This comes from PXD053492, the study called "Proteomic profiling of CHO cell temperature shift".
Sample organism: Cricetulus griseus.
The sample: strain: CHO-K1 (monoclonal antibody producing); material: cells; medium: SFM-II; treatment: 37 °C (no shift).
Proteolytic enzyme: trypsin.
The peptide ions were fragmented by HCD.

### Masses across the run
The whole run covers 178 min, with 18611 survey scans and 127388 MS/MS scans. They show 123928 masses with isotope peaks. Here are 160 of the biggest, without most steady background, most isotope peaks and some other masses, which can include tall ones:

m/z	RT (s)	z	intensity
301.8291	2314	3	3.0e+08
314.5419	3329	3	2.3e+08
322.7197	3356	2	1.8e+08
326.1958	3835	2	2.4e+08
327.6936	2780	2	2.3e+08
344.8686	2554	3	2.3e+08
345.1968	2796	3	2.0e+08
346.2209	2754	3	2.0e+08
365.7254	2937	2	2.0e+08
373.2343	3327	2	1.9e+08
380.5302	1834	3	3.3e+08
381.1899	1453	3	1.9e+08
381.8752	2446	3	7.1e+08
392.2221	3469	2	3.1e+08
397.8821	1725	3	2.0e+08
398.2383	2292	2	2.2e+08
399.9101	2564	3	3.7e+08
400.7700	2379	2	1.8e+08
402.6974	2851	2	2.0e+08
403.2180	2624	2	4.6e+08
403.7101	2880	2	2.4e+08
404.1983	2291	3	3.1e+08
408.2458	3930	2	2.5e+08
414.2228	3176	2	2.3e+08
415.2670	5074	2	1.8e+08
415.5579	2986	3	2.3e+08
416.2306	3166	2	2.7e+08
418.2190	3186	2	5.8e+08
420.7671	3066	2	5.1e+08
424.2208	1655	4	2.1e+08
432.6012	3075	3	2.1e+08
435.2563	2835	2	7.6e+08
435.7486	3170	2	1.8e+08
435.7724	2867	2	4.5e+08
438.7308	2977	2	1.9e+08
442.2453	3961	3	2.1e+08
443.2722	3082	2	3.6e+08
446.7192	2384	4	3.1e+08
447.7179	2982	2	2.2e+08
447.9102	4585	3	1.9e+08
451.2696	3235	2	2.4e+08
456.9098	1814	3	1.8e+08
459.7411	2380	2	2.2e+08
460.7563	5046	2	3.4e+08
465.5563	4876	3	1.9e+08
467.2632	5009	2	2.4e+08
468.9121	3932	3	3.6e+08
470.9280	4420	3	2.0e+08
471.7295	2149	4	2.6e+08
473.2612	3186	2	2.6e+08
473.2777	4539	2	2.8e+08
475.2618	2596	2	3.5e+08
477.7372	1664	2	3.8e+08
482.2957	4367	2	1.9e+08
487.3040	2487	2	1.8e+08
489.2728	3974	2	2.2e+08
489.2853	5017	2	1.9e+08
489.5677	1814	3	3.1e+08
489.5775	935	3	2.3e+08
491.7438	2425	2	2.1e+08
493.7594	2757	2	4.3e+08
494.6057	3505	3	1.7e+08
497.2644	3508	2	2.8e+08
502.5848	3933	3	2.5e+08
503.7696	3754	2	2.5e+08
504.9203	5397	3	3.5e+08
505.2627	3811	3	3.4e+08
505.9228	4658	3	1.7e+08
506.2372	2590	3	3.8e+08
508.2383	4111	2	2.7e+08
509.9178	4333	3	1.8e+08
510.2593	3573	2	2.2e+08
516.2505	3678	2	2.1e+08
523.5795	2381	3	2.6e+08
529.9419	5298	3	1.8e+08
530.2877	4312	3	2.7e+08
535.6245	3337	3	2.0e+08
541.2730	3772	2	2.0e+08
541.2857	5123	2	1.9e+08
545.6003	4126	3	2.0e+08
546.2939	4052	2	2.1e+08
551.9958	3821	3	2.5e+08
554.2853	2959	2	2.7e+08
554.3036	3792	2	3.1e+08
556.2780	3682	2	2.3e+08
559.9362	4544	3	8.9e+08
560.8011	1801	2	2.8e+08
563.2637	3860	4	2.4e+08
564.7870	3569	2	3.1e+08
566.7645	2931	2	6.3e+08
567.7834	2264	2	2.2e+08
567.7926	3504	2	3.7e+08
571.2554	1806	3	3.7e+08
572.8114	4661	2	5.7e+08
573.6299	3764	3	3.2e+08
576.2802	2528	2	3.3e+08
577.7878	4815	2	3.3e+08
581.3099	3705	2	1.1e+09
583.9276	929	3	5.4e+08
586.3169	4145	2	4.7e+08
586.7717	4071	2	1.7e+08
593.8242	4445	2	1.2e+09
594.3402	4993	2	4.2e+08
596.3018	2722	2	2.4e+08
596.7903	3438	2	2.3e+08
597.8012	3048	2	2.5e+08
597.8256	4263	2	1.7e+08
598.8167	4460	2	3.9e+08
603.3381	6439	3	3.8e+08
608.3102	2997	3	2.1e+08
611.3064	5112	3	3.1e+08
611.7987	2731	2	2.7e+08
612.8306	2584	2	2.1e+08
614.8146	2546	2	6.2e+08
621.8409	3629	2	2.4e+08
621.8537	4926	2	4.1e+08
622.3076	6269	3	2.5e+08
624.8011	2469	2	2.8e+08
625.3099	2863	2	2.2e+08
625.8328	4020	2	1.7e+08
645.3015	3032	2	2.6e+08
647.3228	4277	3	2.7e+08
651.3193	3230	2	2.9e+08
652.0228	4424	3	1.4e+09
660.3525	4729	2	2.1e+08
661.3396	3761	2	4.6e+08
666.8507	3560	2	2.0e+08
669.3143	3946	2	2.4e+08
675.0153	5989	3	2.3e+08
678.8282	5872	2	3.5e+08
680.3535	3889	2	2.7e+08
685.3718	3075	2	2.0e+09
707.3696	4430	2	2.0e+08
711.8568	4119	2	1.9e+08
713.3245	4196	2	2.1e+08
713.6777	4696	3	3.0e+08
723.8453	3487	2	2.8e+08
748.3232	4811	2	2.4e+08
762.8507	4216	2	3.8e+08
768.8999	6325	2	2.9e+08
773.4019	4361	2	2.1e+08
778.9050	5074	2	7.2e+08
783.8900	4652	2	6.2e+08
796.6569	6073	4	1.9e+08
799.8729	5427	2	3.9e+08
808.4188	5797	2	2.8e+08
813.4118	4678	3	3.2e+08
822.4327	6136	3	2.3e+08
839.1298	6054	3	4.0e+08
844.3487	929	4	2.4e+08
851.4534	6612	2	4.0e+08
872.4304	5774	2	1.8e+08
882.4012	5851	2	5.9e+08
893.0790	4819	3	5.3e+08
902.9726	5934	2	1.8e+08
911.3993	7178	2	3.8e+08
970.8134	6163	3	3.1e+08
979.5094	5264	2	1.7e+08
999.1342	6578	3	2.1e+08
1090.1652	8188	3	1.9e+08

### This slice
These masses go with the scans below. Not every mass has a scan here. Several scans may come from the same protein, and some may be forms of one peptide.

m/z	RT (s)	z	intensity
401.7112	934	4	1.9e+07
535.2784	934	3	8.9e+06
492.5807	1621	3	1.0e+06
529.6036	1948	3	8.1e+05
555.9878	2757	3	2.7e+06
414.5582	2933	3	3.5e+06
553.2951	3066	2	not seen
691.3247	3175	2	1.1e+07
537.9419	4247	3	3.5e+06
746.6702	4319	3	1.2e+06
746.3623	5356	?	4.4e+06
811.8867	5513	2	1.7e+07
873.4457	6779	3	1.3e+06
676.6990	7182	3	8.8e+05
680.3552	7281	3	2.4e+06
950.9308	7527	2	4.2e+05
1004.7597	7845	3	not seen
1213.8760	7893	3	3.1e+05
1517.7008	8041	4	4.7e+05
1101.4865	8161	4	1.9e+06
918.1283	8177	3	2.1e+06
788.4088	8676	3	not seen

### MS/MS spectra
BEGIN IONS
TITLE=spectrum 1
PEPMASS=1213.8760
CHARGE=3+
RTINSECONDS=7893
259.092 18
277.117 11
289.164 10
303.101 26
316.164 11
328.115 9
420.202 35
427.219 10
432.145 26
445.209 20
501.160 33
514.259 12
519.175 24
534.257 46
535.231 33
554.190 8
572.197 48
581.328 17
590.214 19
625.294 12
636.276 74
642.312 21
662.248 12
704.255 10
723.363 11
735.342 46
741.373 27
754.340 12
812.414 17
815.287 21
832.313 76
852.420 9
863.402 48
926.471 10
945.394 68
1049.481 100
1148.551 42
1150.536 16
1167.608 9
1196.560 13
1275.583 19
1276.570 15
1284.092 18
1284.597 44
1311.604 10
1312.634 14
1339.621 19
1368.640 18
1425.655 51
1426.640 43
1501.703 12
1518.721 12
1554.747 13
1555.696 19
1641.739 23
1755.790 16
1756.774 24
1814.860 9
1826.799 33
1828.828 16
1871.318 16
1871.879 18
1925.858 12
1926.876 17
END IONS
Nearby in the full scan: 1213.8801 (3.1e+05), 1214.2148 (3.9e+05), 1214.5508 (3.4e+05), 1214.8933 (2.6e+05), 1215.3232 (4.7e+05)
Peak identities: {"EE internal": 259.092, "y2": 289.164, "b2": 303.101, "y3": 420.202, "PLSE internal": 427.219, "b3": 432.145, "b4-H2O": 501.160, "b4": 519.175, "y4": 535.231, "b5-H2O": 572.197, "b5": 590.214, "y5": 636.276, "PLSESQ internal": 642.312, "b6": 704.255, "y6": 735.342, "b7-NH3": 815.287, "b7": 832.313, "y7": 863.402, "b8": 945.394, "y8": 1049.481, "y9": 1148.551, "y23-NH3^2": 1275.583, "y23^2": 1284.092, "y23^2 M+1": 1284.597, "y10": 1311.604, "y24-NH3^2": 1339.621, "y11": 1368.640, "y12": 1425.655, "y14": 1641.739, "y15": 1755.790, "y16": 1826.799, "y17": 1925.858, "y17 M+1": 1926.876}
Ranked matches:
* (+42.01)-MEESANQLQPLSESQVANSEGGYVWQVTDMNR, probability 0.99

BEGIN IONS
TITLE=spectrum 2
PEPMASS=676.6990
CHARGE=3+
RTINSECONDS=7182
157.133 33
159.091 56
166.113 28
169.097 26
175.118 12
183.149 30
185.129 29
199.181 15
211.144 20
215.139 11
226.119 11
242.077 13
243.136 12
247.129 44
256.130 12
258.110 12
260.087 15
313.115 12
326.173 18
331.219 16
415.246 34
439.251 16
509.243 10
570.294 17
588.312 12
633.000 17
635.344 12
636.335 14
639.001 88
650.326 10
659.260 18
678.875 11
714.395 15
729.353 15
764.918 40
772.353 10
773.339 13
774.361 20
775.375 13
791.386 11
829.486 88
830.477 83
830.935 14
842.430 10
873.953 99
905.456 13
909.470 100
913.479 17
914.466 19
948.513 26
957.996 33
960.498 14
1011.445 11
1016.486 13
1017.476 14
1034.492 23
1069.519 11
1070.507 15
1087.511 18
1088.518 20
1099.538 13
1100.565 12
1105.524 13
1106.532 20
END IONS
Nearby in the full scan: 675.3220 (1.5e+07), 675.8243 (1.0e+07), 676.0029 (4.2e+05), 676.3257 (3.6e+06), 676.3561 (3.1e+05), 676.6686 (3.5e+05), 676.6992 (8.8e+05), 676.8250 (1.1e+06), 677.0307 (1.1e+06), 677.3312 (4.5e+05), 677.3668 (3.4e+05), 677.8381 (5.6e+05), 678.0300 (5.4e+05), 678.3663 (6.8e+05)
Peak identities: {"y2^2": 166.113, "y1": 175.118, "a2": 183.149, "b2": 211.144, "PAS internal": 256.130, "y2": 331.219, "y17^3": 639.001, "y11^2": 678.875, "y12^2": 714.395, "y13^2": 764.918, "y15^2": 873.953, "y16^2": 909.470, "y17^2": 957.996}
Ranked matches:
* IPASMTAEELALEILDRR, probability 0.90

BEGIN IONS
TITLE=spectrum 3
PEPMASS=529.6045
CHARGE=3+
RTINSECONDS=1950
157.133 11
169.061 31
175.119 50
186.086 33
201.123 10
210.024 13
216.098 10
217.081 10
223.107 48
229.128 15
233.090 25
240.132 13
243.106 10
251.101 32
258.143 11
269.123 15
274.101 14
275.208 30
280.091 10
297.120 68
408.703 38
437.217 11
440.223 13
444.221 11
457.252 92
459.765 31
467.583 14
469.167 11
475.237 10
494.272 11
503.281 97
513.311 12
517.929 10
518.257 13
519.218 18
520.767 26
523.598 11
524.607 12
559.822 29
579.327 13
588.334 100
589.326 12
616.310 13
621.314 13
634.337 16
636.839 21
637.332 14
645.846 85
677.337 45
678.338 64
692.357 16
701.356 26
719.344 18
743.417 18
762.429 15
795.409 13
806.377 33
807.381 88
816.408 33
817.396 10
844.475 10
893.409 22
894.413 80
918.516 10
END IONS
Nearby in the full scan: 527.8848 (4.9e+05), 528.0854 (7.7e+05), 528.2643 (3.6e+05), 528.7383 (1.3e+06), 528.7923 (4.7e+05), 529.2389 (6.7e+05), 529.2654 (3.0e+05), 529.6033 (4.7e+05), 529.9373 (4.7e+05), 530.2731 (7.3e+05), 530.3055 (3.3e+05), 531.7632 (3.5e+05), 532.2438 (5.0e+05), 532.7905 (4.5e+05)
Peak identities: {"b2": 169.061, "GLS-H2O internal": 240.132, "GLS internal": 258.143, "a3": 269.123, "y2": 275.208, "b3-NH3": 280.091, "b3": 297.120, "y8^2": 459.765, "b5": 469.167, "y9-H2O^2": 494.272, "y9^2": 503.281, "precursor-H2O^3": 523.598, "y10^2": 559.822, "y11-H2O^2": 579.327, "y11^2": 588.334, "y5": 634.337, "y12-H2O^2": 636.839, "y12-NH3^2": 637.332, "y12^2": 645.846, "y13-NH3^2": 701.356, "y6": 762.429, "y7-NH3": 844.475, "y8": 918.516}
Ranked matches:
* (-17.03)-QGQDGLSGVKETEKK, probability 0.99
Further peaks fit a co-eluting peptide: YSEGYPGQR/2 at m/z 528.74, with y1 175.119, b2 251.101, y4 457.252, y6 677.337, y7 806.377, y8 893.409

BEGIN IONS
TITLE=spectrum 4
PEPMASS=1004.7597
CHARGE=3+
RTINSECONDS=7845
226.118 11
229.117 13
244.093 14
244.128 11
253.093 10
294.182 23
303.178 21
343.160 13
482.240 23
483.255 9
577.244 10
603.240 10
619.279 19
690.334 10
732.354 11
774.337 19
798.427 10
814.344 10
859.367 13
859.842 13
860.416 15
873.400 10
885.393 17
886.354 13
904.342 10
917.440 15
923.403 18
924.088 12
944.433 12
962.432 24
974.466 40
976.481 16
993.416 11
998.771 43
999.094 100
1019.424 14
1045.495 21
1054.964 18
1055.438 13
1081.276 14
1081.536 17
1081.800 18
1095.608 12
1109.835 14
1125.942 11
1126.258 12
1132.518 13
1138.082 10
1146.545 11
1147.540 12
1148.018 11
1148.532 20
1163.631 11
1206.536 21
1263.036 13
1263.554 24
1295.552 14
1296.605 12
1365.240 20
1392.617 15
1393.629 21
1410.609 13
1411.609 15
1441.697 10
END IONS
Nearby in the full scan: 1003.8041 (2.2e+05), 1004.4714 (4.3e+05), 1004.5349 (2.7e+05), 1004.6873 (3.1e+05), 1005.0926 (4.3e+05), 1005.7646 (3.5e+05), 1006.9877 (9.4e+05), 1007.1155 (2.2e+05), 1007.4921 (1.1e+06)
Peak identities: {"y2": 294.182, "y4": 482.240, "y12^2": 774.337, "b14^2": 859.367, "b8-H2O": 886.354, "b8": 904.342, "y22^3": 923.403, "precursor-H2O^3": 998.771, "precursor-NH3^3": 999.094, "y8": 1019.424, "y16^2": 1054.964, "y9": 1132.518, "y18^2": 1148.018, "y20^2": 1263.036, "y11-H2O": 1392.617, "y11-H2O M+1": 1393.629, "y11": 1410.609, "y11 M+1": 1411.609}
Ranked matches:
* EDDKDDSVWFLDHDYLENMYGMFK, probability 0.90

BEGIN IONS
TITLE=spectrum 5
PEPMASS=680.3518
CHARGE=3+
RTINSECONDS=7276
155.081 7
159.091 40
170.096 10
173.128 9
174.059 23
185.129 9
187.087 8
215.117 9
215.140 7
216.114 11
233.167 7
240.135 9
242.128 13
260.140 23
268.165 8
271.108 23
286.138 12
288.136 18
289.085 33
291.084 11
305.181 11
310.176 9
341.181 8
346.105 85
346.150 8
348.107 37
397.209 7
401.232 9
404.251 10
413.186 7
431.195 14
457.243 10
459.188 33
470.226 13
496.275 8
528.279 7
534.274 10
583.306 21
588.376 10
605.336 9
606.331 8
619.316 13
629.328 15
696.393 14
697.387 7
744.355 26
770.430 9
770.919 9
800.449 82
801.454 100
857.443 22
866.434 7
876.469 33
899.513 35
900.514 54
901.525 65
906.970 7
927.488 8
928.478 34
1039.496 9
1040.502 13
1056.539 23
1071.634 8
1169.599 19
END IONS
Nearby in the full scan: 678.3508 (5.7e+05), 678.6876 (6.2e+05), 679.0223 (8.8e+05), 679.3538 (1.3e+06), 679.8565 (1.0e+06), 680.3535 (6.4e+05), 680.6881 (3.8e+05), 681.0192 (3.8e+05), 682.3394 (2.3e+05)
Peak identities: {"immonium W": 159.091, "a2": 260.140, "b2": 288.136, "y2": 310.176, "PDK internal": 341.181, "y3": 457.243, "PDKE internal": 470.226, "y4": 528.279, "b10-NH3^2": 583.306, "y5": 629.328, "PDKEIL internal": 696.393, "y6": 744.355, "y13^2": 770.430, "y7": 857.443, "y15^2": 876.469, "y8": 928.478, "y9-NH3": 1039.496, "y9": 1056.539, "y10": 1169.599}
Ranked matches:
* WTPDKEILQALDTAFYK, probability 0.99

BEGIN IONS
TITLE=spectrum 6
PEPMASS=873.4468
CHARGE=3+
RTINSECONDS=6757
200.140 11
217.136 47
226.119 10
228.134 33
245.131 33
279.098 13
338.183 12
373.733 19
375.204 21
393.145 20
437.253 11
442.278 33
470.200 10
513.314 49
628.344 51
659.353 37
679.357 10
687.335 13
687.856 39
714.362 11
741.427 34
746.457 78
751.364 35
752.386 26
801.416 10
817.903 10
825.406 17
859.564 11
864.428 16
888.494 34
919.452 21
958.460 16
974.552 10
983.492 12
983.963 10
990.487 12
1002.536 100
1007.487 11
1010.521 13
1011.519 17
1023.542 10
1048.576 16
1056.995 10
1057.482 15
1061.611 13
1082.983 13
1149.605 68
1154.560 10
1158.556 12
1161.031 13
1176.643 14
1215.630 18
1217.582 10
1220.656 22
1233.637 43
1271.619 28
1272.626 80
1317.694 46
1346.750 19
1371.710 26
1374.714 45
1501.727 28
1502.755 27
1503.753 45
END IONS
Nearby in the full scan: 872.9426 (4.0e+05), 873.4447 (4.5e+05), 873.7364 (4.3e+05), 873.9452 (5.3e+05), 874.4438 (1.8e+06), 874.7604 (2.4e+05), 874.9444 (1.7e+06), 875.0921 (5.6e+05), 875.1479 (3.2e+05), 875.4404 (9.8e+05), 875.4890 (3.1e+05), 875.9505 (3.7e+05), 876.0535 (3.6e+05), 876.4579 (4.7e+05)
Peak identities: {"y2": 338.183, "y6^2": 373.733, "y3": 437.253, "b8": 687.335, "y6": 746.457, "y8": 974.552, "y9": 1061.611, "y10": 1176.643, "y11-H2O": 1215.630, "y11": 1233.637, "b13": 1272.626, "y12": 1346.750}
Ranked matches:
* AAASLGDTLSEQQLGDSDIPVIVYR, probability 0.90

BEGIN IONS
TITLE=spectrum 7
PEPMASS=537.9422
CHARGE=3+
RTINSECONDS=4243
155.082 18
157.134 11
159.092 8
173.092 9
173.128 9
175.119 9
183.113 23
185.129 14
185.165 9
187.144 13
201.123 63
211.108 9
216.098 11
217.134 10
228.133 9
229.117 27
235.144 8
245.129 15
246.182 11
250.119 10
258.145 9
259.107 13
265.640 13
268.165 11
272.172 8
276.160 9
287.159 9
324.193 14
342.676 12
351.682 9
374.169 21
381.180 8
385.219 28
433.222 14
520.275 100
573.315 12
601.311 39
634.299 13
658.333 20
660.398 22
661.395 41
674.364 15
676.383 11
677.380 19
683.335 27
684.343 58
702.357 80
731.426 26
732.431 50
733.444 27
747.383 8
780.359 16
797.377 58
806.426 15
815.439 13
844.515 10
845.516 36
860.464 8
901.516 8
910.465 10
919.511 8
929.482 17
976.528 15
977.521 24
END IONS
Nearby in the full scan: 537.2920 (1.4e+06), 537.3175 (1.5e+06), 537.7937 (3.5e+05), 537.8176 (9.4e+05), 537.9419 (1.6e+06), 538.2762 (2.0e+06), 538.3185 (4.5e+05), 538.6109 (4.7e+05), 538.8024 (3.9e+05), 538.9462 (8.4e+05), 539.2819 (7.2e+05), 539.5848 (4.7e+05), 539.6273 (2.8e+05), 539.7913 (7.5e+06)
Peak identities: {"y2-H2O": 258.145, "b4^2": 265.640, "y2": 276.160, "b6-H2O^2": 342.676, "b6^2": 351.682, "PFE internal": 374.169, "b3": 433.222, "y4": 520.275, "a5": 573.315, "b5": 601.311, "a6": 674.364, "y5": 683.335, "b6-H2O": 684.343, "b6": 702.357, "y6-NH3": 780.359, "y6": 797.377, "b7": 815.439, "y7": 910.465, "b8": 929.482}
Ranked matches:
* FREPATINYPFEK, probability 0.99

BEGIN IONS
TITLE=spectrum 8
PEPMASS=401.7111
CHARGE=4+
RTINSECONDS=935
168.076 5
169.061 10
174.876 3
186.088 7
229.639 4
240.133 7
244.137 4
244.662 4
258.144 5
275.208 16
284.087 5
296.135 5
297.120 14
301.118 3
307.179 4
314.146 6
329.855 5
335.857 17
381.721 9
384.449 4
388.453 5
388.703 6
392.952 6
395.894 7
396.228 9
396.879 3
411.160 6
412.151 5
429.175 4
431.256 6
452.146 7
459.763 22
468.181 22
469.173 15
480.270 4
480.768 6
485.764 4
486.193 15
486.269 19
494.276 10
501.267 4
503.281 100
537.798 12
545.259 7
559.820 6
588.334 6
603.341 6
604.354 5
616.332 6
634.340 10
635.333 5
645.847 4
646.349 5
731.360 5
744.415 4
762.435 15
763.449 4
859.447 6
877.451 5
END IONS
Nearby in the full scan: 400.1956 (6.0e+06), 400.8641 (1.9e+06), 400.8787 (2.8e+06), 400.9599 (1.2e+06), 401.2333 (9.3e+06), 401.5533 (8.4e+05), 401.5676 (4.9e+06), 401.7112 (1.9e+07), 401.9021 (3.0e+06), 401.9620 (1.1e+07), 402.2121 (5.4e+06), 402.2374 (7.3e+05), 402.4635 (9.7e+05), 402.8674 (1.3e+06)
Relative to scan 3, the neutral mass is about 17.02 Da heavier. The peaks in common include that scan's y2, y5, y6, y8^2, y9^2, y10^2, y11^2 and y12^2. Moved by the same mass: scan 3's b2 to 186.088, b3 to 314.146, b5 to 486.193.
Peak identities: {"b2-H2O": 168.076, "b2-NH3": 169.061, "b2": 186.088, "KE-H2O internal": 240.133, "KE internal": 258.144, "y2": 275.208, "b3-H2O": 296.135, "b3-NH3": 297.120, "b3": 314.146, "y9^3": 335.857, "y6^2": 381.721, "b4-H2O": 411.160, "b4-NH3": 412.151, "b4": 429.175, "y7^2": 431.256, "y8^2": 459.763, "b5-H2O": 468.181, "b5-NH3": 469.173, "b5": 486.193, "y9-H2O^2": 494.276, "y9^2": 503.281, "y10^2": 559.820, "y11^2": 588.334, "y5-H2O": 616.332, "y5": 634.340, "y12^2": 645.847, "y12^2 M+1": 646.349, "y6": 762.435}
Ranked matches:
* QGQDGLSGVKETEKK, probability 0.99

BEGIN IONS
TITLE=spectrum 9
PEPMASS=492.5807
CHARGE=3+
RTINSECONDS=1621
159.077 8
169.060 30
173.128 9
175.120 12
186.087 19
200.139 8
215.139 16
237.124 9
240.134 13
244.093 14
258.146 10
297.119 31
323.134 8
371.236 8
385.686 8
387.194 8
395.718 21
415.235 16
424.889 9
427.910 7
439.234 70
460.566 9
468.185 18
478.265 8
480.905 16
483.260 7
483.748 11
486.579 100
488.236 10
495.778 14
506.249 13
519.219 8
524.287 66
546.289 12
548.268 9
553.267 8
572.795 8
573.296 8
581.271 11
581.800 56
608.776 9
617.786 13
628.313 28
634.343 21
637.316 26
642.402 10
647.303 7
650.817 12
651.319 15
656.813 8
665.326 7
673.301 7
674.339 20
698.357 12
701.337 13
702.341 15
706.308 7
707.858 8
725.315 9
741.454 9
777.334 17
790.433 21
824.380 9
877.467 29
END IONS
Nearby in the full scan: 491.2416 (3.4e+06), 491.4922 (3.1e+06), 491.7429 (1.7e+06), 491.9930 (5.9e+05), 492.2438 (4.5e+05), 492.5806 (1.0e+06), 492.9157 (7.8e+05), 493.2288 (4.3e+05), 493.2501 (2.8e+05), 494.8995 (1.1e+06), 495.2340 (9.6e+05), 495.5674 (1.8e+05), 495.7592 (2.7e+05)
Relative to scan 8, this peptide measures about 128.10 Da lighter. Shared peaks include scan 8's b2. Moved by the same mass, divided by the ion's charge: that scan's y5 to 506.249 (y4 here), y6 to 634.343 (y5 here), y8^2 to 395.718 (y7^2 here), y9^2 to 439.234 (y8^2 here), y10^2 to 495.778 (y9^2 here).
Peak identities: {"b2-NH3": 169.060, "b2": 186.087, "QD internal": 244.093, "y2-H2O": 258.146, "b3-NH3": 297.119, "y7^2": 395.718, "y8^2": 439.234, "b5-H2O": 468.185, "precursor-H2O^3": 486.579, "y4-H2O": 488.236, "y9^2": 495.778, "y4": 506.249, "y10^2": 524.287, "y11-H2O^2": 572.795, "y11-NH3^2": 573.296, "b6-H2O": 581.271, "y11^2": 581.800, "y5": 634.343, "y12-NH3^2": 637.316, "b13-NH3^2": 656.813, "b13^2": 665.326, "y13^2": 674.339, "b8-H2O": 725.315, "y7": 790.433, "b9-H2O": 824.380, "y8": 877.467}
Ranked matches:
* QGQDGLSGVKETEK, probability 0.99

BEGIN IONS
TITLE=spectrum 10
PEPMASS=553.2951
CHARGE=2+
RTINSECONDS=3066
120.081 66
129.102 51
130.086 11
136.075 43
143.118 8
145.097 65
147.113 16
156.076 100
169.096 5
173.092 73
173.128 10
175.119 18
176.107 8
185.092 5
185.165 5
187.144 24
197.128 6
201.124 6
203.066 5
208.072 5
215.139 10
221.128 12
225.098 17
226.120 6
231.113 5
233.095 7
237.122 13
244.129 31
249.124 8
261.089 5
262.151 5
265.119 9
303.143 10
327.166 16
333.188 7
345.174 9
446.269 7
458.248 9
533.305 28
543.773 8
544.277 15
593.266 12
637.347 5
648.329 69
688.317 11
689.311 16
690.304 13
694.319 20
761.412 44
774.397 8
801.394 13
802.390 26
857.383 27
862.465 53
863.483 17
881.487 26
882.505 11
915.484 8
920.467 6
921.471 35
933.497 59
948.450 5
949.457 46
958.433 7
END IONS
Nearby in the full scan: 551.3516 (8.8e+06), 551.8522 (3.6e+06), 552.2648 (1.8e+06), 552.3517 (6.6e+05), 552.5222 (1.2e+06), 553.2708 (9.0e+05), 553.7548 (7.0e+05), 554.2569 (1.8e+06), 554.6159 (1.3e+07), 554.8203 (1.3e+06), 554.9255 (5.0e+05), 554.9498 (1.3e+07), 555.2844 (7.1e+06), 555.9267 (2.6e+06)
Peak identities: {"a2": 145.097, "b2": 173.092, "y1": 175.119, "b3-H2O": 226.120, "b3": 244.129, "y2": 262.151, "b4-H2O": 327.166, "y3": 333.188, "b4": 345.174, "y4": 446.269, "y9-H2O^2": 458.248, "y5": 533.305, "y6": 648.329, "y7": 761.412, "y8": 862.465, "y9-H2O": 915.484, "y9": 933.497}
Ranked matches:
* TAATIDSLASR, probability 0.99
Further peaks fit a co-eluting peptide: FTYTGTEMR/2 at m/z 553.25, with b2 249.124, y5 593.266, y6 694.319, y7 857.383, y8 958.433

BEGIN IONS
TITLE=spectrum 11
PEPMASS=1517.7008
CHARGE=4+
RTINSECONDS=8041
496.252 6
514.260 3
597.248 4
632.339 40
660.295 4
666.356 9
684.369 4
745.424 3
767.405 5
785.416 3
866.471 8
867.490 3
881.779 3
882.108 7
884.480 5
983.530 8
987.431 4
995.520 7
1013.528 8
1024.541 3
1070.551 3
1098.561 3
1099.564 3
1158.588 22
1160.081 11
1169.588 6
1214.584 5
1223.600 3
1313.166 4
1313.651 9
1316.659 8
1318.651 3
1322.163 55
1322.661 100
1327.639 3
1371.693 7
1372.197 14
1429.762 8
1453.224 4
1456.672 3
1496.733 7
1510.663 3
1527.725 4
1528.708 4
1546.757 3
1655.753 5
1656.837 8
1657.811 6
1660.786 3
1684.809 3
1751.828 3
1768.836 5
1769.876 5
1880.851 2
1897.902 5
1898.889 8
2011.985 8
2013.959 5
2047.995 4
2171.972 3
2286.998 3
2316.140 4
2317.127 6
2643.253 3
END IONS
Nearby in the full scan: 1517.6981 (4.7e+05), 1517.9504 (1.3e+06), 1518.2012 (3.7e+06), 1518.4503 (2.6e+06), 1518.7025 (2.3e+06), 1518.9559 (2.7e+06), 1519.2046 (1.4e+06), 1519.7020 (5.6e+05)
Peak identities: no assignments
Ranked matches: not identified

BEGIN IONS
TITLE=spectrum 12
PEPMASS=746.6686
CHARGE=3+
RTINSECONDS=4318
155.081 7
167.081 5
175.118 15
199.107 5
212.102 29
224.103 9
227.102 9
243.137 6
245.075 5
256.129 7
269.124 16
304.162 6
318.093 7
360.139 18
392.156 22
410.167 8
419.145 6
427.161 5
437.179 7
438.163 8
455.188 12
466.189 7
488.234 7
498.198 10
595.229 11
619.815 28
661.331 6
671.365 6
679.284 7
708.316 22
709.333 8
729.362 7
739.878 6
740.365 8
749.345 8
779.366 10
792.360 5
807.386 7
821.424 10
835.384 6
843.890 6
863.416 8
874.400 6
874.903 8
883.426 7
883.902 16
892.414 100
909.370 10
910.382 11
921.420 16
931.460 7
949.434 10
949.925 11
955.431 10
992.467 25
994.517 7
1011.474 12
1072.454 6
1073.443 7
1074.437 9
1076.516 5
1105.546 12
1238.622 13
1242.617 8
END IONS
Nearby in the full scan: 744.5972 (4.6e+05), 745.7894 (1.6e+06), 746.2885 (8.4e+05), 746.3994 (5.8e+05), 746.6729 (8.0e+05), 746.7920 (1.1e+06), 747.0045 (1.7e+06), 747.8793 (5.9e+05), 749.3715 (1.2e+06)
Peak identities: {"GP internal": 155.081, "y1": 175.118, "PE-CO internal": 199.107, "PN internal": 212.102, "PE internal": 227.102, "GPN internal": 269.124, "b5-H2O": 437.179, "b5-NH3": 438.163, "b5": 455.188, "y3": 466.189, "y4": 595.229, "PENNSH internal": 679.284, "y5": 708.316, "y13^2": 779.366, "y6": 807.386, "y14^2": 843.890, "y15-NH3^2": 883.902, "y15^2": 892.414, "b9": 909.370, "b9 M+1": 910.382, "y7": 921.420, "y16^2": 949.434, "y8": 992.467, "y9": 1105.546, "y10": 1242.617}
Ranked matches:
* EGGPNPENNSHLANVLEMC(+57.02)R, probability 0.99

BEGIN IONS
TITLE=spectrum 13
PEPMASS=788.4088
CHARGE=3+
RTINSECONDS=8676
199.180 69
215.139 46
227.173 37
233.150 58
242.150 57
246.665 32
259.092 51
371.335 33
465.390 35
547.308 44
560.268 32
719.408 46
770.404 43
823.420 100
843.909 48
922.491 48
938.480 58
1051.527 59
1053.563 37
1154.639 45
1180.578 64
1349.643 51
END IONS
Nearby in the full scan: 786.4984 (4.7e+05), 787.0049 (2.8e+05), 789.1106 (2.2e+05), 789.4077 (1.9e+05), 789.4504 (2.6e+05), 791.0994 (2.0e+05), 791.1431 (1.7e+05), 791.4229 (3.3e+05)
Peak identities: {"b2": 242.150, "y5": 547.308, "y7": 823.420, "y8": 922.491, "b8-H2O": 938.480, "y9": 1051.527, "y10": 1180.578}
Ranked matches:
* LQWENVSVIIEEVFEATDIK at M+1, probability 0.90

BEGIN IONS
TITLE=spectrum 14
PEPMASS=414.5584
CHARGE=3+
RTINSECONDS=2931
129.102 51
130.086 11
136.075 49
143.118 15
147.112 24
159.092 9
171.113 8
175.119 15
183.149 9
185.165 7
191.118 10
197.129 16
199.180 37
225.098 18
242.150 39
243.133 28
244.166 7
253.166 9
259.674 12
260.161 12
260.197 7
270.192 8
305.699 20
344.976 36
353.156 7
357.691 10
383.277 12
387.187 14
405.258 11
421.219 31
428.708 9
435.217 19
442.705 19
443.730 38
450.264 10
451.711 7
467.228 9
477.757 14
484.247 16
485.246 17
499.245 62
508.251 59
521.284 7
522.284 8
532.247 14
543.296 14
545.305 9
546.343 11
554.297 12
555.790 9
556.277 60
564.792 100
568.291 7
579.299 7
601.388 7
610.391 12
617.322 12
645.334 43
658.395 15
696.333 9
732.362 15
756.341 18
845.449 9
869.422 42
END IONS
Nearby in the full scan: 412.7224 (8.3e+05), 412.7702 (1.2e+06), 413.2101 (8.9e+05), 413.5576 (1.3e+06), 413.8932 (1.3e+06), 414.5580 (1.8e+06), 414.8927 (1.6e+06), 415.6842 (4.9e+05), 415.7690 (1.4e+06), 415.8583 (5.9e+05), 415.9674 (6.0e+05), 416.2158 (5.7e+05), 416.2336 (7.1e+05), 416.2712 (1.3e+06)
Peak identities: {"immonium Y": 136.075, "a2": 199.180, "y2-H2O": 242.150, "y2-NH3": 243.133, "y2": 260.161, "SHQ internal": 353.156, "b3": 383.277, "y4-NH3": 467.228, "y4": 484.247, "y8-H2O^2": 499.245, "y8^2": 508.251, "b4": 546.343, "b9^2": 555.790, "y9-NH3^2": 556.277, "y9^2": 564.792, "y6": 696.333, "b7": 845.449}
Ranked matches:
* IIRYPDSHQL, probability 0.99

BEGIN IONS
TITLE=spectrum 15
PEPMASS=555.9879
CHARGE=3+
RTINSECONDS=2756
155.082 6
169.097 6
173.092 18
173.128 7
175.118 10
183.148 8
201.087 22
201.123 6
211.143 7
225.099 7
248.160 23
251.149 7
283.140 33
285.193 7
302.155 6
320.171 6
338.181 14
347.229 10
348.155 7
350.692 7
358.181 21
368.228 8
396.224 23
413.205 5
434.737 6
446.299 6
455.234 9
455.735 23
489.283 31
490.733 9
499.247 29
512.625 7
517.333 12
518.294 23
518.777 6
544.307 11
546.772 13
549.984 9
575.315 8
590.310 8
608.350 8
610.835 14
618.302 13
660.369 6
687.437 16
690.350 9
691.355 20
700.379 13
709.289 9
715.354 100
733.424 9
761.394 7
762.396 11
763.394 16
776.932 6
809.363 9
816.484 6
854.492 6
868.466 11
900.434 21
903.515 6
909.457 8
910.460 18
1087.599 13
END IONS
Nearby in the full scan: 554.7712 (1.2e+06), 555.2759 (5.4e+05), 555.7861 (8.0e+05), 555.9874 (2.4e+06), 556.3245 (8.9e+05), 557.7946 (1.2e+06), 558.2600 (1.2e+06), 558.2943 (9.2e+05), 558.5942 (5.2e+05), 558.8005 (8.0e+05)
Peak identities: {"a2": 173.128, "b2": 201.123, "y2": 248.160, "b3-H2O": 320.171, "b3": 338.181, "y3": 347.229, "y4": 446.299, "y14^3": 489.283, "y5": 517.333, "y15^3": 518.294, "b10^2": 518.777, "y11^2": 544.307, "precursor-H2O^3": 549.984, "b11^2": 575.315, "y12^2": 608.350, "b12^2": 610.835, "b13^2": 660.369, "y7": 687.437, "y14^2": 733.424, "y15^2": 776.932, "y8": 816.484, "y9": 903.515, "y11": 1087.599}
Ranked matches:
* LSHLKPSSEGLAVVTK, probability 0.99
Further peaks fit a co-eluting peptide: LPGQPPASMGR/2 at m/z 555.79, with y1 175.118, b2 211.143, b4 396.224, y6 618.302, y7 715.354, y9 900.434

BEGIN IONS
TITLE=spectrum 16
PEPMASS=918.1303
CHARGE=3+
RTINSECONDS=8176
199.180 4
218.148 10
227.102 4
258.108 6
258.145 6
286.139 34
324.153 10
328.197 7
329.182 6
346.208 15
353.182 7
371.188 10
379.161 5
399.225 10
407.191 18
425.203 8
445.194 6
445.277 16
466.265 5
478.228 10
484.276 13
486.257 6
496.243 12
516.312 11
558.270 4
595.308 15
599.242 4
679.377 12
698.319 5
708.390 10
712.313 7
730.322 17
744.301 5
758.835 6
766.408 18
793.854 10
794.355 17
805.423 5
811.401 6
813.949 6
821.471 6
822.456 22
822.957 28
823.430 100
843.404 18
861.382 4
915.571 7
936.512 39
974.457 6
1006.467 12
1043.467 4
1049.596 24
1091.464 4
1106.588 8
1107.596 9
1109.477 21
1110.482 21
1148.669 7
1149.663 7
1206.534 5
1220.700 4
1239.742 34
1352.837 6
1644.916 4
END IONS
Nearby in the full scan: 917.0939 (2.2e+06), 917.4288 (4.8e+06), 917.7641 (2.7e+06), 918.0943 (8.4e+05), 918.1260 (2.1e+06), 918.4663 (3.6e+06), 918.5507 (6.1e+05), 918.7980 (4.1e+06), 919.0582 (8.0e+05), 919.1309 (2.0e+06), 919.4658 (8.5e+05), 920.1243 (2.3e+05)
Peak identities: {"y2": 218.148, "PE internal": 227.102, "a3": 258.145, "b3": 286.139, "PPE internal": 324.153, "y3-H2O": 328.197, "y3-NH3": 329.182, "y3": 346.208, "GSYA internal": 379.161, "b4": 399.225, "PPET internal": 425.203, "LSDE internal": 445.194, "y4": 445.277, "b5": 486.257, "PPETA internal": 496.243, "y5": 516.312, "PPETAV internal": 595.308, "y6": 679.377, "b7-H2O": 712.313, "b7": 730.322, "y7": 766.408, "y8-H2O": 805.423, "y16-NH3^2": 813.949, "y16^2": 822.456, "y16^2 M+1": 822.957, "y8": 823.430, "b8": 843.404, "y9": 936.512, "b9": 1006.467, "y10": 1049.596, "b10-H2O": 1091.464, "b10": 1109.477, "b10 M+1": 1110.482, "y11": 1148.669, "y11 M+1": 1149.663, "b11": 1206.534}
Ranked matches:
* DGILSDEIYCPPETAVLLGSYAVQAK, probability 0.99

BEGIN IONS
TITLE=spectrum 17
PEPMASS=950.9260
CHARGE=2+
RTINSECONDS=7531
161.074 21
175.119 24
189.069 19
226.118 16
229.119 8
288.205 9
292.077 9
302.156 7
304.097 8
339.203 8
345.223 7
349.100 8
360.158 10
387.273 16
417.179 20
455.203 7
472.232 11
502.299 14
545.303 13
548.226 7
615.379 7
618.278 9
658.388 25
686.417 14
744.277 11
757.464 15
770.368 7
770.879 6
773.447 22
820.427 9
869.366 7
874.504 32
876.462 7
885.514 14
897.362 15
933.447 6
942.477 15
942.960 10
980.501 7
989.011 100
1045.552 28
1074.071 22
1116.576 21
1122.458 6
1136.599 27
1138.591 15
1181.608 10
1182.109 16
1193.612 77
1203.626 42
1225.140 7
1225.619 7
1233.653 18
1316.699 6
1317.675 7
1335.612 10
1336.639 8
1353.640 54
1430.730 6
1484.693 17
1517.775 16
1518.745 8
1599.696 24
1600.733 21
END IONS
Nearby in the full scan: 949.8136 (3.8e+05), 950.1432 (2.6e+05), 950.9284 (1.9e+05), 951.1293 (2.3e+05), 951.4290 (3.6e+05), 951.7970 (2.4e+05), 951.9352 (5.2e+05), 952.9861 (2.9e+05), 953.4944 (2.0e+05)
Peak identities: {"a2": 161.074, "y1": 175.119, "b2": 189.069, "LD internal": 229.119, "y2": 288.205, "MC(+57.02) internal": 292.077, "b3": 302.156, "MC(+57.02)G internal": 349.100, "MLD internal": 360.158, "y3": 387.273, "b4": 417.179, "y4": 502.299, "b5": 548.226, "y5": 615.379, "y6": 686.417, "y7": 773.447, "y8": 874.504, "y10": 1136.599, "y11": 1193.612, "y12-H2O": 1335.612, "y12-NH3": 1336.639, "y12": 1353.640, "y13": 1484.693, "y14": 1599.696}
Ranked matches:
* GMLDMC(+57.02)GFDTSALDVIR, probability 0.99

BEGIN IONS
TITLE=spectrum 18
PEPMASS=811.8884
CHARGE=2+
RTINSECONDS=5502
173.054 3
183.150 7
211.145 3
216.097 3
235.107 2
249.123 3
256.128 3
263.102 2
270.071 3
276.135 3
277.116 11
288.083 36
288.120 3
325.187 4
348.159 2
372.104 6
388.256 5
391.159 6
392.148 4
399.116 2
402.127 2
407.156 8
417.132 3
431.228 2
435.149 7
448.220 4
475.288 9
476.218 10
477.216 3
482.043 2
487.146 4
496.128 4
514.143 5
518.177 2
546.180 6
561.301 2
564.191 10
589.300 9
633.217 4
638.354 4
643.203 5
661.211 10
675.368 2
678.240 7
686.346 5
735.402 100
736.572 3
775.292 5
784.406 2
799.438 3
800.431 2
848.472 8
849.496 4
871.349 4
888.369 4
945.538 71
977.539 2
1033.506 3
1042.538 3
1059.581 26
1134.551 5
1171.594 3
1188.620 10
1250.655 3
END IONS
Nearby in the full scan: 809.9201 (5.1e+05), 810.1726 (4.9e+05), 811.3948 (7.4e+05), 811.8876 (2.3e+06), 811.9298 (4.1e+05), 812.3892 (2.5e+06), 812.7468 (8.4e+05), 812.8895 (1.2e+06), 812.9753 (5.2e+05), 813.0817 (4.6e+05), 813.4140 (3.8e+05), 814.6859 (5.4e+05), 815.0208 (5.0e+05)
Peak identities: {"b2": 173.054, "PI-CO internal": 183.150, "PI internal": 211.145, "SGA internal": 216.097, "DF-CO internal": 235.107, "FE-CO internal": 249.123, "DF internal": 263.102, "b3-H2O": 270.071, "FE internal": 277.116, "b3": 288.083, "NPI internal": 325.187, "y4": 388.256, "FEN internal": 391.159, "a4": 407.156, "b4": 435.149, "y5": 475.288, "b5-H2O": 546.180, "b5": 564.191, "PYSGAI internal": 589.300, "y6": 638.354, "b6-NH3": 661.211, "b6": 678.240, "y7": 735.402, "b7": 775.292, "y8": 848.472, "b8-NH3": 871.349, "b8": 888.369, "y9": 945.538, "y10-NH3": 1042.538, "y10": 1059.581, "y11-NH3": 1171.594, "y11": 1188.620}
Ranked matches:
* DGDFENPIPYSGAIK, probability 0.99

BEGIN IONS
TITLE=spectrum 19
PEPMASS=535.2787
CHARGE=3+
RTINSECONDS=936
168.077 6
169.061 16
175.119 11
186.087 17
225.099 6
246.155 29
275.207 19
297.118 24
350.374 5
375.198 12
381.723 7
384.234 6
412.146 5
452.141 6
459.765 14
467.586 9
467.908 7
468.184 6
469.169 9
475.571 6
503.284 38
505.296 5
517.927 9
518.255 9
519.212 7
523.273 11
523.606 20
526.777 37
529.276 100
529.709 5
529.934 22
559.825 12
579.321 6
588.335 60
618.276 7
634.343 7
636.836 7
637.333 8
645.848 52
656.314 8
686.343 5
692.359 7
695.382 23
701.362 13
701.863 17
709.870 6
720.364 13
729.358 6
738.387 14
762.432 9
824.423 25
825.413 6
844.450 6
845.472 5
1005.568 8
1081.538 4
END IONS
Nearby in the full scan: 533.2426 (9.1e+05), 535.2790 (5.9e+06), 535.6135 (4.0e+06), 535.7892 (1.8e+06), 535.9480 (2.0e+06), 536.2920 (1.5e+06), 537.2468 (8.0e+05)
The same neutral mass as scan 8, in a different charge state and at about the same time. The peaks in common include that scan's y5, y6, y6^2, y8^2, y9^2, y10^2, y11^2 and y12^2.
Peak identities: {"b2-H2O": 168.077, "b2-NH3": 169.061, "b2": 186.087, "y2": 275.207, "b3-NH3": 297.118, "y6^2": 381.723, "b4-NH3": 412.146, "y8^2": 459.765, "b5-H2O": 468.184, "b5-NH3": 469.169, "y9^2": 503.284, "y4": 505.296, "precursor-H2O^3": 529.276, "y10^2": 559.825, "y11-H2O^2": 579.321, "y11^2": 588.335, "y5": 634.343, "y12-H2O^2": 636.836, "y12-NH3^2": 637.333, "y12^2": 645.848, "b13-H2O^2": 656.314, "y13-NH3^2": 701.362, "y13-NH3^2 M+1": 701.863, "y13^2": 709.870, "b14-H2O^2": 720.364, "b14^2": 729.358, "y14^2": 738.387, "y6": 762.432, "y9": 1005.568, "b11-H2O": 1081.538}
Ranked matches:
* QGQDGLSGVKETEKK, probability 0.99

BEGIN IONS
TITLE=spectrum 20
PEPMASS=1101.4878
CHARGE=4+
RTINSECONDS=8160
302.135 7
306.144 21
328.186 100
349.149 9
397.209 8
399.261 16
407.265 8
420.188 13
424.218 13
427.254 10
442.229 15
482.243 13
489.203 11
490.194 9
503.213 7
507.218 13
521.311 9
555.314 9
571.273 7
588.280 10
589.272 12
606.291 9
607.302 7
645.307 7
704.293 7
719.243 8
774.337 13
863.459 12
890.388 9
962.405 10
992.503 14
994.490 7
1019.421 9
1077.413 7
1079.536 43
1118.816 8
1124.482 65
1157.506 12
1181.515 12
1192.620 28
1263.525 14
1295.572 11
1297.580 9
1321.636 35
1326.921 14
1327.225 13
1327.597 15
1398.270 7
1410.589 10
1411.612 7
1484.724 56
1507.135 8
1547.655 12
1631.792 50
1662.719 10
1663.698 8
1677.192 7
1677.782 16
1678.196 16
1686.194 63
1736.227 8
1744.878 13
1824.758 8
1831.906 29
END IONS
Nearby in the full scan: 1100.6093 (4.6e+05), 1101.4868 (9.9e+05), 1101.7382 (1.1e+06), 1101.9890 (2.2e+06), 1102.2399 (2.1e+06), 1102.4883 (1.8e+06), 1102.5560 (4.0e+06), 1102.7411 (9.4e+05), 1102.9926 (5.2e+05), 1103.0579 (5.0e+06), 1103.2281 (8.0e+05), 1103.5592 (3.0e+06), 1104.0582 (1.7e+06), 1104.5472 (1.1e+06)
Against scan 4, the neutral mass is about 1390.66 Da heavier. Recurring here: that scan's y4, y8, y11 and y12^2.
Peak identities: {"DVS internal": 302.135, "SFA internal": 306.144, "b3": 328.186, "NSF internal": 349.149, "a4": 399.261, "NSFA internal": 420.188, "b4": 427.254, "y4": 482.243, "y5": 645.307, "y12^2": 774.337, "y7": 890.388, "y8": 1019.421, "y27^3": 1124.482, "y28^3": 1157.506, "y10": 1295.572, "b34^3": 1326.921, "y11": 1410.589, "y12": 1547.655, "y13": 1662.719, "y27-H2O^2": 1677.192, "y27^2": 1686.194}
Ranked matches:
* VLDVSNSFAVPFDEDDKDDSVWFLDHDYLENMYGMFK, probability 0.90

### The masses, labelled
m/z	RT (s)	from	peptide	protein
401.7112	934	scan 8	QGQDGLSGVKETEKK	Erp29
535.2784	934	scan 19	QGQDGLSGVKETEKK	Erp29
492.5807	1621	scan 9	QGQDGLSGVKETEK	Erp29
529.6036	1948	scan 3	(-17.03)-QGQDGLSGVKETEKK	Erp29
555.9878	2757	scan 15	LSHLKPSSEGLAVVTK	Ro60
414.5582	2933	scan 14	IIRYPDSHQL	Ras GTPase-activating protein-binding protein 2 (A0A061IHV8)
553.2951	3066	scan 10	TAATIDSLASR	Med17
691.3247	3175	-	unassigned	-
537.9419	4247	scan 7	FREPATINYPFEK	Ndufs8
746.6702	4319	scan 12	EGGPNPENNSHLANVLEMC(+57.02)R	Translational activator of cytochrome c oxidase 1 (G3HGE9)
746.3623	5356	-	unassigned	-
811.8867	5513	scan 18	DGDFENPIPYSGAIK	Erp29
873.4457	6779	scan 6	AAASLGDTLSEQQLGDSDIPVIVYR	Arf-GAP with Rho-GAP domain, ANK repeat and PH domain-containing protein 1 (G3HZQ5)
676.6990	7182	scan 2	IPASMTAEELALEILDRR	Arf-GAP with Rho-GAP domain, ANK repeat and PH domain-containing protein 1 (G3HZQ5)
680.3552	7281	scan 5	WTPDKEILQALDTAFYK	Ro60
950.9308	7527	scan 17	GMLDMC(+57.02)GFDTSALDVIR	Ro60
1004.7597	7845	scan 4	EDDKDDSVWFLDHDYLENMYGMFK	Psmd7
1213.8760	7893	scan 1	(+42.01)-MEESANQLQPLSESQVANSEGGYVWQVTDMNR	Ro60
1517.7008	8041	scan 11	unassigned	-
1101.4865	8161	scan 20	VLDVSNSFAVPFDEDDKDDSVWFLDHDYLENMYGMFK	Psmd7
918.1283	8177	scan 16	DGILSDEIYCPPETAVLLGSYAVQAK	Ezrin (A0A8C2MVS7)
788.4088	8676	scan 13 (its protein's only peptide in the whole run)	LQWENVSVIIEEVFEATDIK at M+1	Oard1 (rests on one peptide)

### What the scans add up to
- Scans 1, 5, 15 and 17: 4 peptides of RNA-binding protein RO60 (Ro60, A0A3L7HK29). These scans cover residues 1-32, 185-200, 343-359 and 515-531 of its 538 residues.
- Scans 2 and 6: 2 peptides of Arf-GAP with Rho-GAP domain, ANK repeat and PH domain-containing protein 1 (I79_016563, G3HZQ5). These scans cover residues 963-987 and 1204-1221 of its 1475 residues.
- Scans 3, 8, 9, 18 and 19: 3 peptides of Endoplasmic reticulum resident protein 29 (Erp29, G3H284). These scans cover residues 123-137 and 183-197 of its 260 residues.
- Scans 4 and 20: 2 peptides of 26S proteasome non-ATPase regulatory subunit 7 (Psmd7, G3I018). These scans cover residues 47-83 of its 320 residues.